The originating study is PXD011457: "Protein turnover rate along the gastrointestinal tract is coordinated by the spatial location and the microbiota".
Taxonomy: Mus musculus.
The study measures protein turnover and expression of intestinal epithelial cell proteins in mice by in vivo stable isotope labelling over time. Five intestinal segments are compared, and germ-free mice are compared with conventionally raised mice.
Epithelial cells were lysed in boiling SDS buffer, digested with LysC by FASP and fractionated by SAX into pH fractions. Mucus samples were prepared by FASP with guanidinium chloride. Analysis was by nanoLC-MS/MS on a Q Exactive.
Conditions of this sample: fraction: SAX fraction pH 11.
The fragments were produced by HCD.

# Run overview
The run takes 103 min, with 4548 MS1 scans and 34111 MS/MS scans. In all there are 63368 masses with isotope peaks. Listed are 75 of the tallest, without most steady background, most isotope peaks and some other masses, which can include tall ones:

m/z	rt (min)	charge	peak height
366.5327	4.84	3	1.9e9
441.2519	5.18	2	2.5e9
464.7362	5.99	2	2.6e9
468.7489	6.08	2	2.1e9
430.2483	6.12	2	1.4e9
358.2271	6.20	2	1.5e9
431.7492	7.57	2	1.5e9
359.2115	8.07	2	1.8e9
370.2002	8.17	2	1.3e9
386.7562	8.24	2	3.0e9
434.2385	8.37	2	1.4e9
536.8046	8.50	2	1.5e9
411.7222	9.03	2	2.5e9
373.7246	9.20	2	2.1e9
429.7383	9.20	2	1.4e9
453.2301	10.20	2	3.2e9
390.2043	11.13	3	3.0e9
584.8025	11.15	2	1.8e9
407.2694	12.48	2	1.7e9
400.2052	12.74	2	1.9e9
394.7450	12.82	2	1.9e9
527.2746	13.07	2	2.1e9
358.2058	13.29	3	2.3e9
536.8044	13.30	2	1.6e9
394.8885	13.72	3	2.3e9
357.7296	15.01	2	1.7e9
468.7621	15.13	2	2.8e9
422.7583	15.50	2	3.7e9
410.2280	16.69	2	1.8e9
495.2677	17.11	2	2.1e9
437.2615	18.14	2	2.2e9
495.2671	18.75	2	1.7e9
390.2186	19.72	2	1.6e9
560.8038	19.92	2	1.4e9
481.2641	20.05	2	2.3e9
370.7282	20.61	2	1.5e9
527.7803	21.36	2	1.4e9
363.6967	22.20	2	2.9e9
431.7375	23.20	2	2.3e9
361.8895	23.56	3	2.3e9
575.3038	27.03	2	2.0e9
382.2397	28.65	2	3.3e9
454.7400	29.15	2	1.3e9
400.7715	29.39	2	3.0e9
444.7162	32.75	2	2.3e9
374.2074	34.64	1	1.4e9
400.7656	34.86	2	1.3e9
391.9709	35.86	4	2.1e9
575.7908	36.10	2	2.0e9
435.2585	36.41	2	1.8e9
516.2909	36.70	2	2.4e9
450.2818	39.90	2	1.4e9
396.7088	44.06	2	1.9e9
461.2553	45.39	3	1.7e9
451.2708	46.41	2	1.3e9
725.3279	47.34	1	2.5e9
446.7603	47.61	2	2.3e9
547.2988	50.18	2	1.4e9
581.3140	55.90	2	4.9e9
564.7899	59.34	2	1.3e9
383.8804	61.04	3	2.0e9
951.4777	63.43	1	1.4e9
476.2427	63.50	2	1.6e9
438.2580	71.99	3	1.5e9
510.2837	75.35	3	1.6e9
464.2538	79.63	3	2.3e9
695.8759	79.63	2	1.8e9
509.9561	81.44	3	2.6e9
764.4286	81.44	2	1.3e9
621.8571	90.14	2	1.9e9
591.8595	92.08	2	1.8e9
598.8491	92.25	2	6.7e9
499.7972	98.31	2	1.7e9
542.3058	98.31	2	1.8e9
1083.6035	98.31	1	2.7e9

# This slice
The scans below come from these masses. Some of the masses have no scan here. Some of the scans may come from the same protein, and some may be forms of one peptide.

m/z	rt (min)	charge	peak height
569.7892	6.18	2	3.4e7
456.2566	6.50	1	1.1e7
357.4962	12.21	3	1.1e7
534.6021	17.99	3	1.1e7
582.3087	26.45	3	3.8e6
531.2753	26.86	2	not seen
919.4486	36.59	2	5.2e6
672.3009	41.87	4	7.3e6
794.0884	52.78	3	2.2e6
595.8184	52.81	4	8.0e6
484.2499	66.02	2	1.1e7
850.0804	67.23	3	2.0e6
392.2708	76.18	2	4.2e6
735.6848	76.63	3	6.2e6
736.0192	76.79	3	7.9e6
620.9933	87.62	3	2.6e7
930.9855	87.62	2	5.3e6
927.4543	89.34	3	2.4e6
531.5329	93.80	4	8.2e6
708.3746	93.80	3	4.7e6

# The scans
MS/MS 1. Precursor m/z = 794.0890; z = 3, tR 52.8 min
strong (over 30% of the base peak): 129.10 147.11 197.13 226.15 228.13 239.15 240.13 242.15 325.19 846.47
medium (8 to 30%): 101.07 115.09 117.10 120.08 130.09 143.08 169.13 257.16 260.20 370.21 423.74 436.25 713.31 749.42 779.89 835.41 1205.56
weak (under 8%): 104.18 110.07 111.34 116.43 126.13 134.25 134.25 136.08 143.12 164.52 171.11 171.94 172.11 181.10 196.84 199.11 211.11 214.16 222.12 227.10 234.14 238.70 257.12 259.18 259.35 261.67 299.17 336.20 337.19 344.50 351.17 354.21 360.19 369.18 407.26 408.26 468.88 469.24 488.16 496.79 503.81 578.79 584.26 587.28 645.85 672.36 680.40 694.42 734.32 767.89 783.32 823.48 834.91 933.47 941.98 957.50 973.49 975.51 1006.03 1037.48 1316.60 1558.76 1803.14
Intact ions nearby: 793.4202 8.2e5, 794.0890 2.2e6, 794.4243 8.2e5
Likeliest peptide: AAVQKPVQPKQDDEPPSSAFIK (prob. 99%)
Annotation:
y1	147.11
y2	260.20
y3	407.26
y7	749.42
y8	846.47
y8 2+	423.74
y9	975.51
y11	1205.56
y14	1558.76
y14 2+	779.89
y17 2+	941.98
y18 2+	1006.03
b2	143.08
b3	242.15
b4	370.21
b7	694.42
b14 2+	767.89
y1-H2O	129.10
y1-NH3	130.09
y9-H2O	957.50
y12-NH3	1316.60
y15-H2O 2+	834.91
y15-NH3 2+	835.41
y17-NH3 2+	933.47
a2	115.09
a3	214.16
internal-AVQ	299.17
internal-PVQ	325.19
internal-QKP	354.21
internal-PPSS	369.18
internal-PKQD	469.24
internal-QDDE	488.16
internal-PKQDD	584.26
internal-PPSSAF	587.28
internal-PKQDDE	713.31
imm Q	101.07
imm F	120.08

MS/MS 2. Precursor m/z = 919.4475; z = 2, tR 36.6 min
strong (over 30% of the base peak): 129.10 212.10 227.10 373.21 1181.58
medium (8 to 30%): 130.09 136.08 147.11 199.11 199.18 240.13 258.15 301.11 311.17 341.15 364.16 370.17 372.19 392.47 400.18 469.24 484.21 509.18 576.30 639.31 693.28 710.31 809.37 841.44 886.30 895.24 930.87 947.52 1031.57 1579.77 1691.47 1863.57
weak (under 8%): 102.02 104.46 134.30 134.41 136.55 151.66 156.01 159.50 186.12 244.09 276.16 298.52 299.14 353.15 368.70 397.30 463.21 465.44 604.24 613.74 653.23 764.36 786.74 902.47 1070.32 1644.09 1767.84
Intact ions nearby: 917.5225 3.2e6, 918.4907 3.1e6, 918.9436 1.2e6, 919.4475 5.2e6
Likeliest peptide: EKNEGVPENPSNAVPEK (prob. 90%)
Annotation:
y1	147.11
y2	276.16
y3	373.21
y8	841.44
y11	1181.58
b2	258.15
b3	372.19
y1-H2O	129.10
y1-NH3	130.09
y9-H2O 2+	469.24
b2-H2O	240.13
b6-H2O	639.31
internal-NPS	299.14
internal-NEG	301.11
internal-PEN	341.15
internal-PSNA	370.17
internal-NEGV	400.18

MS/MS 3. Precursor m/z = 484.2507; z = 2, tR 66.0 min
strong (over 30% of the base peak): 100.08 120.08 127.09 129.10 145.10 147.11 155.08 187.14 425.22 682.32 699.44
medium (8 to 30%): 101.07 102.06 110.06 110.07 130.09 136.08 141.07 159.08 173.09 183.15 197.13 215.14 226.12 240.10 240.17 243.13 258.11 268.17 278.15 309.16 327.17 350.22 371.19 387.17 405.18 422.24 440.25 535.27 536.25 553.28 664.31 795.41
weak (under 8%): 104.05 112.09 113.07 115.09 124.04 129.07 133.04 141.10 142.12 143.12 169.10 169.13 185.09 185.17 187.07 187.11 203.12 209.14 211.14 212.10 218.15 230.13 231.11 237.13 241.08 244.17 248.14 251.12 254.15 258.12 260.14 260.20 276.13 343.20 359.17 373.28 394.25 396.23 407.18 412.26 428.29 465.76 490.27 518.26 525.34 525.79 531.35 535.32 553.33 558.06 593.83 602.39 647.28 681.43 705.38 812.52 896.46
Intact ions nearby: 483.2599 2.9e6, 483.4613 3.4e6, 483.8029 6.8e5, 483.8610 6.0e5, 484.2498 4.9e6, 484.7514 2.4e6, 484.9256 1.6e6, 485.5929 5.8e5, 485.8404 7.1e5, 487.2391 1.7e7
Likeliest peptide: ATIEQFMK (prob. 99%)
Annotation:
y1	147.11
y2	278.15
y3	425.22
y4	553.28
y5	682.32
y6	795.41
y7	896.46
b2	173.09
y1-H2O	129.10
y1-NH3	130.09
y2-H2O	260.14
y4-H2O	535.27
y4-NH3	536.25
y5-H2O	664.31
b2-H2O	155.08
b3-H2O	268.17
a2	145.10
internal-IEQ	371.19
internal-EQF-H2O	387.17
internal-EQF	405.18
internal-QFM	407.18
internal-IEQF	518.26
imm Q	101.07
imm E	102.06
imm M	104.05
imm F	120.08
Another precursor seems to contribute: GPLPAGTILK, 2+, precursor 483.80. Ions: y2 260.20, y3 373.28, y5 531.35, y6 602.39, y7 699.44, y8 812.52

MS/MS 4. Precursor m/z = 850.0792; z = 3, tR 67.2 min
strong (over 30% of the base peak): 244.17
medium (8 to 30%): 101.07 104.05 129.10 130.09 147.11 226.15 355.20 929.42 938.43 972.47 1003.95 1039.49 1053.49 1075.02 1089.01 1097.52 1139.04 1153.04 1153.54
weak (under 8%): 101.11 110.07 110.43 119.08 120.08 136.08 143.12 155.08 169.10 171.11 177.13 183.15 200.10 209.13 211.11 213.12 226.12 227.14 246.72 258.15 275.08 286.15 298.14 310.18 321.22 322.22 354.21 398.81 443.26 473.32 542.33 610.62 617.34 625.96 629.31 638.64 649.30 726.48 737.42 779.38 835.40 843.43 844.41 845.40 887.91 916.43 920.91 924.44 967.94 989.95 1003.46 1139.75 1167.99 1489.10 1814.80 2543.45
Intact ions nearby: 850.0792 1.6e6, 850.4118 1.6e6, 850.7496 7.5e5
Likeliest peptide: (ac)-SVSARSAAAEERSVNC(cam)GTMVAQPK (prob. 99%)
Annotation:
y1	147.11
y2	244.17
y4	443.26
y5	542.33
y17 2+	924.44
b9	843.43
b10	972.47
b12 2+	629.31
b15 2+	779.38
b17 2+	887.91
b18 2+	938.43
b19 2+	1003.95
b20 2+	1053.49
b21 2+	1089.01
b22 2+	1153.04
y1-H2O	129.10
y1-NH3	130.09
y2-H2O	226.15
y2-NH3	227.14
y3-H2O	354.21
y3-NH3	355.20
b2-H2O	211.11
b3-H2O	298.14
b18-H2O 2+	929.42
precursor-NH3 3+	844.41
internal-VA-CO	143.12
internal-VA	171.11
internal-AQ	200.10
internal-QP	226.12
internal-VSA	258.15
internal-NC(cam)	275.08
internal-ER	286.15
imm Q	101.07
imm K	101.11
imm M	104.05
b22 2+ isotope	1153.54

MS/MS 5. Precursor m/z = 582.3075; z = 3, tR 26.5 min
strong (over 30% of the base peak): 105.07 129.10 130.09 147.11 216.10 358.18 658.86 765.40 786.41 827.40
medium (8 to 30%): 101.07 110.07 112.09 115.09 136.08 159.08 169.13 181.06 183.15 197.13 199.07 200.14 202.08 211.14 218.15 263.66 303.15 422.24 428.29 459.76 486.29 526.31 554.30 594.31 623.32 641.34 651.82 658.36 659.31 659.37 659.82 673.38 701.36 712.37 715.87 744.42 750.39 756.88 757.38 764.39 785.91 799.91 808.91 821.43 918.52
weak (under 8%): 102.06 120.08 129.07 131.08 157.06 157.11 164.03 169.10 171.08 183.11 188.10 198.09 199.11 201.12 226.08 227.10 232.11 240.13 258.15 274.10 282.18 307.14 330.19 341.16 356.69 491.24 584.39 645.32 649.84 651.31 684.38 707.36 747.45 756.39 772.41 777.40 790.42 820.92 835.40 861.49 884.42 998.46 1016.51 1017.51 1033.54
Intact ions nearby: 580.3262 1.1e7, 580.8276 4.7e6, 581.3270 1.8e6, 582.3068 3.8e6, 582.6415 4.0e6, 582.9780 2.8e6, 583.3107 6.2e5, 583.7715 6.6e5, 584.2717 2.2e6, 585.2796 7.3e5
Likeliest peptide: SNRPVSADGNYRPLAK (prob. 99%)
Annotation:
y1	147.11
y2	218.15
y4	428.29
y5	584.39
y6	747.45
y7	861.49
y8	918.52
y8 2+	459.76
y9	1033.54
b2	202.08
b3	358.18
b5	554.30
b6	641.34
b7	712.37
b7 2+	356.69
b8	827.40
b9	884.42
b10	998.46
b12 2+	659.31
b14 2+	764.39
b15 2+	799.91
y1-H2O	129.10
y1-NH3	130.09
y2-H2O	200.14
y2-NH3	201.12
y9-NH3	1016.51
y15-NH3 2+	820.92
b3-NH3	341.16
b6-H2O	623.32
a3	330.19
a5	526.31
a7	684.38
internal-VSA-H2O	240.13
internal-VSA	258.15
internal-SAD	274.10
internal-PLA	282.18
internal-GNYR	491.24
imm R-NH3	112.09
imm Y	136.08
y15-NH3 2+ isotope	821.43
y9-NH3 isotope	1017.51

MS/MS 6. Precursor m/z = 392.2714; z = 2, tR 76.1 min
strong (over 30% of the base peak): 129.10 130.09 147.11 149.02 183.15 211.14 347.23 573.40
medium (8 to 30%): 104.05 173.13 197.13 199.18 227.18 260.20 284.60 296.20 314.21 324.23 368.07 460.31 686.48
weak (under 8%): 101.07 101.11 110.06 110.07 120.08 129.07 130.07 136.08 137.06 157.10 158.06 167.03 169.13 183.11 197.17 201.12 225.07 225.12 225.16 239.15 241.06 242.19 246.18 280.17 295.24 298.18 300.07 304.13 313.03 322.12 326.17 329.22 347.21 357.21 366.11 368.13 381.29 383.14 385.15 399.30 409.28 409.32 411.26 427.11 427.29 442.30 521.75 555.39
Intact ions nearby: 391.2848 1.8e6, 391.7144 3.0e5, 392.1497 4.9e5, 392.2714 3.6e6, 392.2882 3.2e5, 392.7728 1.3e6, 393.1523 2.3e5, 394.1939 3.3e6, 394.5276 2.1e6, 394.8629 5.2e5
Likeliest peptide: PLILTVK (prob. 85%); else LPLLSLK (prob. 5%)
More than one peptide fits the precursor and some of the fragments.
Annotation, assuming the first:
y1	147.11
y2	246.18
y3	347.23
y4	460.31
y5	573.40
y6	686.48
b2	211.14
b3	324.23
y1-H2O	129.10
y1-NH3	130.09
y3-H2O	329.22
y4-H2O	442.30
y5-H2O	555.39
a2	183.15
internal-TV-CO	173.13
internal-TV-H2O	183.11
internal-LI-CO	199.18
internal-TV	201.12
internal-LI	227.18
internal-LTV-H2O	296.20
internal-LTV	314.21
internal-ILTV	427.29
imm K	101.11

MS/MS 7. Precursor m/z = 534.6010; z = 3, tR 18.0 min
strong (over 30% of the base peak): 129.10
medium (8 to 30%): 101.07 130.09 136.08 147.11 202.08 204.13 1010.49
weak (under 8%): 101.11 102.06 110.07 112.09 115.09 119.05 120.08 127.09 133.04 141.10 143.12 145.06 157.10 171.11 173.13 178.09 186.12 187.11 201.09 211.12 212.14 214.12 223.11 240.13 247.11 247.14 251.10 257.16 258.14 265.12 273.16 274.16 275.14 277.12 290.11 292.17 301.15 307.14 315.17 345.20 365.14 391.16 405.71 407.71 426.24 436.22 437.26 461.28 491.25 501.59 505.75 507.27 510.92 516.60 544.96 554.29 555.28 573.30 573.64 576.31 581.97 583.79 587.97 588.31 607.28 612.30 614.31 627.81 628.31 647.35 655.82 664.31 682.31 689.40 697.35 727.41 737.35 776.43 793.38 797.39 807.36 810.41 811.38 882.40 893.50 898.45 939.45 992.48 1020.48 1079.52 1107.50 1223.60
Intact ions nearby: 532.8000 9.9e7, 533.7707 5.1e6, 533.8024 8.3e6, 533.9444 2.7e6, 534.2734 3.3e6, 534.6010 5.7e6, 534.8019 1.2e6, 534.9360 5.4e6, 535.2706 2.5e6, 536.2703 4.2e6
Likeliest peptide: KYSGGVAEYRASEGK (prob. 99%)
Annotation:
y1	147.11
y2	204.13
y5	491.25
y7	810.41
y7 2+	405.71
y8	939.45
y9	1010.49
y9 2+	505.75
y10 2+	555.28
y11 2+	583.79
y12	1223.60
y12 2+	612.30
y13 2+	655.82
y14 2+	737.35
b2	292.17
b4	436.22
y1-H2O	129.10
y1-NH3	130.09
y2-H2O	186.12
y2-NH3	187.11
y3-H2O	315.17
y7-NH3	793.38
y9-H2O	992.48
b2-H2O	274.16
b2-NH3	275.14
a1	101.11
internal-SGG	202.08
internal-GGV	214.12
internal-SGGV	301.15
internal-YSGG	365.14
imm E	102.06
imm R-NH3	112.09
imm Y	136.08
Another precursor seems to contribute: EYSLDTRGK, 2+, precursor 534.77. Ions: y4 461.28, y5 576.31, y6 689.40, y7 776.43

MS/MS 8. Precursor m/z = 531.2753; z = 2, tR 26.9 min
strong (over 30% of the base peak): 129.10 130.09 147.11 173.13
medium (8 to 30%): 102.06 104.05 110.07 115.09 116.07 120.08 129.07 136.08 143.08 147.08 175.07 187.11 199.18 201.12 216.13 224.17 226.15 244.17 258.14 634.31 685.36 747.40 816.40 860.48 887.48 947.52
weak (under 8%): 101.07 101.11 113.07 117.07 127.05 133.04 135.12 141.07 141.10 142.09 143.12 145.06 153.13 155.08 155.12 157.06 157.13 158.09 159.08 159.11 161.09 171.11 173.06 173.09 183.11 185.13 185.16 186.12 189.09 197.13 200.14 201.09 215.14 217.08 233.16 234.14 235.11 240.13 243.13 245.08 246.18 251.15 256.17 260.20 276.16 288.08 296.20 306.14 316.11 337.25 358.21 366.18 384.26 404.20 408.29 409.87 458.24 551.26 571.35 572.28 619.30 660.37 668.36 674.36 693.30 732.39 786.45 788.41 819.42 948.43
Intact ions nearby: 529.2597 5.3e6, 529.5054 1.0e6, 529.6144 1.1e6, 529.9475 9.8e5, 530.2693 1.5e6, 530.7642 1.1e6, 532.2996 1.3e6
Likeliest peptide: KGELTQEEK (prob. 75%)
Annotation:
y1	147.11
y2	276.16
b2	186.12
y1-H2O	129.10
y1-NH3	130.09
y2-H2O	258.14
a1	101.11
imm Q	101.07
imm E	102.06

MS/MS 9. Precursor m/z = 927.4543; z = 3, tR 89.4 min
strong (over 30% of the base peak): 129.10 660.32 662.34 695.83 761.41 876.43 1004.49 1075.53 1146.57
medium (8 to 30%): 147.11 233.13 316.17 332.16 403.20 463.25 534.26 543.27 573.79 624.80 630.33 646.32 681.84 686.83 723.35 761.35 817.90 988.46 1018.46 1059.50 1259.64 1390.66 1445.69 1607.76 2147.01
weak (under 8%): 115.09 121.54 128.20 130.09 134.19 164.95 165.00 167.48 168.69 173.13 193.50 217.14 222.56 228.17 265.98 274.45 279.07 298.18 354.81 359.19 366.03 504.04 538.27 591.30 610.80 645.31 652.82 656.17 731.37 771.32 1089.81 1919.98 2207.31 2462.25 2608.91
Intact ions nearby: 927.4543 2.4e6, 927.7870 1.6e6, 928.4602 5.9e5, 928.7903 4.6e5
Likeliest peptide: unidentified

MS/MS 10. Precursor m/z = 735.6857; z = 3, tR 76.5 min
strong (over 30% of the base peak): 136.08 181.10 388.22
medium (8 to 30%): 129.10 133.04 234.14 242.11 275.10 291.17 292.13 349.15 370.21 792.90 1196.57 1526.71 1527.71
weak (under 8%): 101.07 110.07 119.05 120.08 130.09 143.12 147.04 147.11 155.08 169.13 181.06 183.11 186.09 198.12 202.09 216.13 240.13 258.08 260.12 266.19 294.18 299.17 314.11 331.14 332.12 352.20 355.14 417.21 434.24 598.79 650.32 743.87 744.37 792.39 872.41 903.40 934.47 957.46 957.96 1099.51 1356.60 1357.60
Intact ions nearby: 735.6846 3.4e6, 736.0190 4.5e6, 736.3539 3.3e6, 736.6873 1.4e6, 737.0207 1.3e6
Likeliest peptide: YQGLC(cam)PPVPRSQGDFDPGSK (prob. 99%)
Annotation:
y1	147.11
y2	234.14
y3	291.17
y4	388.22
y6	650.32
y14 2+	743.87
y15 2+	792.39
y16 2+	872.41
y18 2+	957.46
b2	292.13
b3	349.15
y1-H2O	129.10
y1-NH3	130.09
y2-H2O	216.13
y4-H2O	370.21
b2-NH3	275.10
b3-H2O	331.14
b3-NH3	332.12
internal-PG	155.08
internal-QG	186.09
internal-PGS	242.11
internal-PPV	294.18
internal-QGL	299.17
internal-C(cam)PP	355.14
imm Q	101.07
imm F	120.08
imm C(cam)	133.04
imm Y	136.08
y14 2+ isotope	744.37
y15 2+ isotope	792.90
y18 2+ isotope	957.96

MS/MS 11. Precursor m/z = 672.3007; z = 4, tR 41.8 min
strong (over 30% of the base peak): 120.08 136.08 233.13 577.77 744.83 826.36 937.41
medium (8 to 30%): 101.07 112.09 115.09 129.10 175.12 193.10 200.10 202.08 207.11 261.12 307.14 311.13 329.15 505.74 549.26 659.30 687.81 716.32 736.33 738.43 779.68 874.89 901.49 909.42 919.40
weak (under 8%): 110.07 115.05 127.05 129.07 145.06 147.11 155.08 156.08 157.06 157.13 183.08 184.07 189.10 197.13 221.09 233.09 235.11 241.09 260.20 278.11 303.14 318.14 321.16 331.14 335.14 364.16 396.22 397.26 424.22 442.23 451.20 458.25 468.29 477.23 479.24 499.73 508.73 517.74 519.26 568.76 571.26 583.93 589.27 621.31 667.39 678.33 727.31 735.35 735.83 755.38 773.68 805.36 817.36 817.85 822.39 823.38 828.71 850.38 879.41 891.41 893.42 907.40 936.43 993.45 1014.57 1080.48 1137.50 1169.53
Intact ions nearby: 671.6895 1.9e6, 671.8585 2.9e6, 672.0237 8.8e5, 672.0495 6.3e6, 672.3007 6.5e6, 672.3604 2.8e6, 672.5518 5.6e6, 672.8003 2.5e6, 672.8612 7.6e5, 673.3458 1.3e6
Likeliest peptide: GGSFGGRSSGSPYGGGYGSGGGSGGYGSRR selected as M+1 (prob. 99%)
Annotation:
y1	175.12
y10 2+	477.23
y11 2+	505.74
y12 2+	549.26
y13 2+	577.77
y14 2+	659.30
y15 2+	687.81
y16 2+	716.32
y17 2+	744.83
y18 2+	826.36
y19 2+	874.89
y26 3+	779.68
y27 3+	828.71
b2	115.05
b3	202.08
b10	850.38
b11	937.41
b12 2+	517.74
y4-NH3	458.25
y5-NH3	621.31
y6-NH3	678.33
y7-NH3	735.35
y8-NH3	822.39
y9-NH3	879.41
y10-NH3	936.43
y11-NH3	993.45
y12-NH3	1080.48
y13-NH3	1137.50
y13-H2O 2+	568.76
y17-H2O 2+	735.83
y18-H2O 2+	817.36
y18-NH3 2+	817.85
b3-H2O	184.07
b4-H2O	331.14
b11-H2O	919.40
b12-H2O 2+	508.73
a11	909.42
internal-GS-H2O	127.05
internal-GS	145.06
internal-YG-CO	193.10
internal-SF-CO	207.11
internal-YG	221.09
internal-PY-CO	233.13
internal-SF	235.11
internal-PY	261.12
internal-YGG	278.11
internal-PYG	318.14
internal-SGSP	329.15
internal-YGGG	335.14
imm R-NH3	112.09
imm F	120.08
imm Y	136.08
y17-H2O 2+ isotope	736.33

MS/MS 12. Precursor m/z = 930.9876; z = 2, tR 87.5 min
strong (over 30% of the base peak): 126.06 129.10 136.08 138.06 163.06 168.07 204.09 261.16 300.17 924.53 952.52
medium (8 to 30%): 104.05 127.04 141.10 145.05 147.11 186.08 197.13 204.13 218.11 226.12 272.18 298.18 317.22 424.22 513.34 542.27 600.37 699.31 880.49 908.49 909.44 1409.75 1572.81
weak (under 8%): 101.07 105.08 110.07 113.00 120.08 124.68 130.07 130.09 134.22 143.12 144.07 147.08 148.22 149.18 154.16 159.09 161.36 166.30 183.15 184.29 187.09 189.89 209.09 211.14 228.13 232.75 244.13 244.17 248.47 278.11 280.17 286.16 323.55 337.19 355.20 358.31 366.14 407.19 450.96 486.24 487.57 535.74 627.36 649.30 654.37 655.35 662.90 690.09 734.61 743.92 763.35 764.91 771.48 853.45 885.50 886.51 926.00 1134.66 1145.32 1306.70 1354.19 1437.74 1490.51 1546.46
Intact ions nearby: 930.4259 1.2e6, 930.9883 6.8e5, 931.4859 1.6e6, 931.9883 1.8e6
Likeliest peptide: GAQERLPTVPLSGMYNK (prob. 99%)
Annotation:
y1	147.11
y2	261.16
y3	424.22
y6	699.31
b5	542.27
b6	655.35
b8	853.45
b9	952.52
b13	1306.70
b14	1437.74
y1-H2O	129.10
y1-NH3	130.09
y2-NH3	244.13
y3-NH3	407.19
a2	101.07
a6	627.36
a9	924.53
a14	1409.75
internal-PTV-H2O	280.17
internal-PTV	298.18
internal-PLSG	355.20
internal-PLSGM	486.24
internal-PLSGMY	649.30
imm M	104.05
imm Y	136.08

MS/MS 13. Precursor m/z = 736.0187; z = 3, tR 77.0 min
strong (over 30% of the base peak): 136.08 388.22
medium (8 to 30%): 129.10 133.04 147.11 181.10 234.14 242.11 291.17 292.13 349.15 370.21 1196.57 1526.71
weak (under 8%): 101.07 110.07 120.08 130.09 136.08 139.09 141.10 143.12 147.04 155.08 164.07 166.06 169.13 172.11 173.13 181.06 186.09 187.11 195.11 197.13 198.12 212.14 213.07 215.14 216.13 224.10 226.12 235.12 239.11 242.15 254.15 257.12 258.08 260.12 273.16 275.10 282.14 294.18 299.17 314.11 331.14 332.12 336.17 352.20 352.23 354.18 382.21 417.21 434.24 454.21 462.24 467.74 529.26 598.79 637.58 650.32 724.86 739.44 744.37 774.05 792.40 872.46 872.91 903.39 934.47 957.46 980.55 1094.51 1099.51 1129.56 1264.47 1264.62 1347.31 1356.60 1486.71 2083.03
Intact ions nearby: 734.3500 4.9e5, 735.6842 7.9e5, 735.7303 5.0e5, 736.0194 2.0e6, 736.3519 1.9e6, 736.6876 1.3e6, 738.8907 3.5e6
Likeliest peptide: YQGLC(cam)PPVPRSQGDFDPGSK selected as M+1 (prob. 99%)
Annotation:
y1	147.11
y2	234.14
y3	291.17
y4	388.22
y6	650.32
y15 2+	792.40
y18 2+	957.46
b2	292.13
b3	349.15
b4	462.24
y1-H2O	129.10
y1-NH3	130.09
y2-H2O	216.13
y3-H2O	273.16
y4-H2O	370.21
b2-NH3	275.10
b3-H2O	331.14
b3-NH3	332.12
a4	434.24
internal-PG	155.08
internal-PV-CO	169.13
internal-QG	186.09
internal-PP	195.11
internal-PV	197.13
internal-PGS-H2O	224.10
internal-PGS	242.11
internal-PPV	294.18
internal-QGL	299.17
internal-C(cam)PPV	454.21
imm Q	101.07
imm F	120.08
imm C(cam)	133.04
imm Y	136.08

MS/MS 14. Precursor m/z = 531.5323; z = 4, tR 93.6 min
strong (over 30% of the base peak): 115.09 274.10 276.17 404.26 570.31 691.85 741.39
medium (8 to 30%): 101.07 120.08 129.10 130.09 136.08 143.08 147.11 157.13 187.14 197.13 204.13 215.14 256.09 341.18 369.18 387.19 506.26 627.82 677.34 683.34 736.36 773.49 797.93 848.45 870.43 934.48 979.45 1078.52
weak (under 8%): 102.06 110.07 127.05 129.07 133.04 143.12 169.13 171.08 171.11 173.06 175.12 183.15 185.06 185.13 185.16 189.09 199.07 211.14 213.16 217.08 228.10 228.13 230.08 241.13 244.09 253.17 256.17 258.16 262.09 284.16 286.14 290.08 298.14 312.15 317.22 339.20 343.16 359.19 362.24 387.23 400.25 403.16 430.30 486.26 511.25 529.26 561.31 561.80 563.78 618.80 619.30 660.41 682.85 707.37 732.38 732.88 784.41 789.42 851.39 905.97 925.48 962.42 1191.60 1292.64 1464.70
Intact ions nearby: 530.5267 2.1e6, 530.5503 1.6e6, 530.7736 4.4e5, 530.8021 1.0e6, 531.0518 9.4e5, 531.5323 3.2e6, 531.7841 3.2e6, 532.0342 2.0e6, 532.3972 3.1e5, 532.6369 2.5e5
Likeliest peptide: AAIGDTLVQDIRYSTDTRK (prob. 99%)
Annotation:
y1	147.11
y3	404.26
y6	707.37
y7	870.43
y9 2+	570.31
y11 2+	691.85
y12 2+	741.39
y13 2+	797.93
y14 2+	848.45
y15 2+	905.97
y16 2+	934.48
b2	143.08
b3	256.17
b6	529.26
y1-H2O	129.10
y1-NH3	130.09
y3-NH3	387.23
y9-H2O 2+	561.31
y9-NH3 2+	561.80
y11-H2O 2+	682.85
y11-NH3 2+	683.34
y12-H2O 2+	732.38
y12-NH3 2+	732.88
y13-NH3 2+	789.42
y16-H2O 2+	925.48
b6-H2O	511.25
a2	115.09
internal-IG-CO	143.12
internal-AI-CO	157.13
internal-ST-H2O	171.08
internal-IG	171.11
internal-GD	173.06
internal-AI	185.13
internal-LV-CO	185.16
internal-TL-CO	187.14
internal-ST	189.09
internal-TL-H2O	197.13
internal-DT-H2O	199.07
internal-LV	213.16
internal-TL	215.14
internal-DT	217.08
internal-VQ	228.13
internal-QD	244.09
internal-GDT-H2O	256.09
internal-TR	258.16
internal-GDT	274.10
internal-IGD	286.14
internal-VQD	343.16
internal-IGDT	387.19
imm Q	101.07
imm Y	136.08

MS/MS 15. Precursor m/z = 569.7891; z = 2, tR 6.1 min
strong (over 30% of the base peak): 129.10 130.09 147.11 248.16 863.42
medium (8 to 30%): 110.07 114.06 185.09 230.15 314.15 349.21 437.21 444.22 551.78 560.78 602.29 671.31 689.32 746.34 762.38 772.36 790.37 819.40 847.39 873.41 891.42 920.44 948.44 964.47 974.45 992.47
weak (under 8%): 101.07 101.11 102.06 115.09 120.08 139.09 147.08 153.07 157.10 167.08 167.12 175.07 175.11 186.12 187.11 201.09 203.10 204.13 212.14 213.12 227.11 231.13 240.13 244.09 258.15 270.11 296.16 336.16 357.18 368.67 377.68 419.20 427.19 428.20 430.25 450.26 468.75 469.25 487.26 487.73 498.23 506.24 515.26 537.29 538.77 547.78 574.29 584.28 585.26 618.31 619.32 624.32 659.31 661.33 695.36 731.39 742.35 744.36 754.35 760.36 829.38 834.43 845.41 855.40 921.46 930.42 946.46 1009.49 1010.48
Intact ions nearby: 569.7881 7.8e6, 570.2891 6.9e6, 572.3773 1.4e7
Likeliest peptide: (ac)-ASSRASSTTTK (prob. 99%)
Annotation:
y1	147.11
y2	248.16
y3	349.21
y4	450.26
y5	537.29
y6	624.32
y7	695.36
b1	114.06
b2	201.09
b4	444.22
b5	515.26
b6	602.29
b7	689.32
b8	790.37
b9	891.42
b10	992.47
y1-H2O	129.10
y1-NH3	130.09
y2-H2O	230.15
y2-NH3	231.13
y8-NH3	834.43
y9-NH3	921.46
b3-H2O	270.11
b4-NH3	427.19
b5-NH3	498.23
b6-H2O	584.28
b6-NH3	585.26
b7-H2O	671.31
b7-H2O 2+	336.16
b8-H2O	772.36
b9-H2O	873.41
b9-H2O 2+	437.21
b10-H2O	974.45
b10-H2O 2+	487.73
a5	487.26
a6	574.29
a7	661.33
a8	762.38
a9	863.42
a10	964.47
precursor-H2O 2+	560.78
internal-SS-CO	147.08
internal-SS	175.07
internal-TT-CO	175.11
internal-TT-H2O	185.09
internal-TT	203.10
imm K	101.11

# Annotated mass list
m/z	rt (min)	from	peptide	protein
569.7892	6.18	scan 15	(ac)-ASSRASSTTTK	Prpf4
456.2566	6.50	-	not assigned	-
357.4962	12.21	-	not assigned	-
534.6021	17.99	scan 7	KYSGGVAEYRASEGK	Gmpr2
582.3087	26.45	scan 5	SNRPVSADGNYRPLAK	Pcm1
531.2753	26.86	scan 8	KGELTQEEK (uncertain)	Ankmy2, if the peptide is right
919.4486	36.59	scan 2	EKNEGVPENPSNAVPEK	Mrps15
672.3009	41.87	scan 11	GGSFGGRSSGSPYGGGYGSGGGSGGYGSRR selected as M+1	Hnrnpa3
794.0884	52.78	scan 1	AAVQKPVQPKQDDEPPSSAFIK	Mrps15
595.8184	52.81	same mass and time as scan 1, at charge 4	AAVQKPVQPKQDDEPPSSAFIK	Mrps15
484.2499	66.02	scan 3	ATIEQFMK	Bag1
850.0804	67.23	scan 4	(ac)-SVSARSAAAEERSVNC(cam)GTMVAQPK	a variant or close relative of Septin7
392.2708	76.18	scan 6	PLILTVK	-
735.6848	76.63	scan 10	YQGLC(cam)PPVPRSQGDFDPGSK	Ace
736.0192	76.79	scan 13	YQGLC(cam)PPVPRSQGDFDPGSK selected as M+1	Ace
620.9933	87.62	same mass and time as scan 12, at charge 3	GAQERLPTVPLSGMYNK	Ubfd1
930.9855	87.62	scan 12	GAQERLPTVPLSGMYNK	Ubfd1
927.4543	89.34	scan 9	not assigned	-
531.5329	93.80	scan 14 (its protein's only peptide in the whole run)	AAIGDTLVQDIRYSTDTRK	Pbld1 (rests on one peptide)
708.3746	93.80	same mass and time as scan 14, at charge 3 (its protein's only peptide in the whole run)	AAIGDTLVQDIRYSTDTRK	Pbld1 (rests on one peptide)

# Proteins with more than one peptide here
- Scans 1 and 2: 2 peptides of Small ribosomal subunit protein uS15m (Mrps15, Q9DC71). These scans cover residues 53-74 and 238-254 of its 258 residues.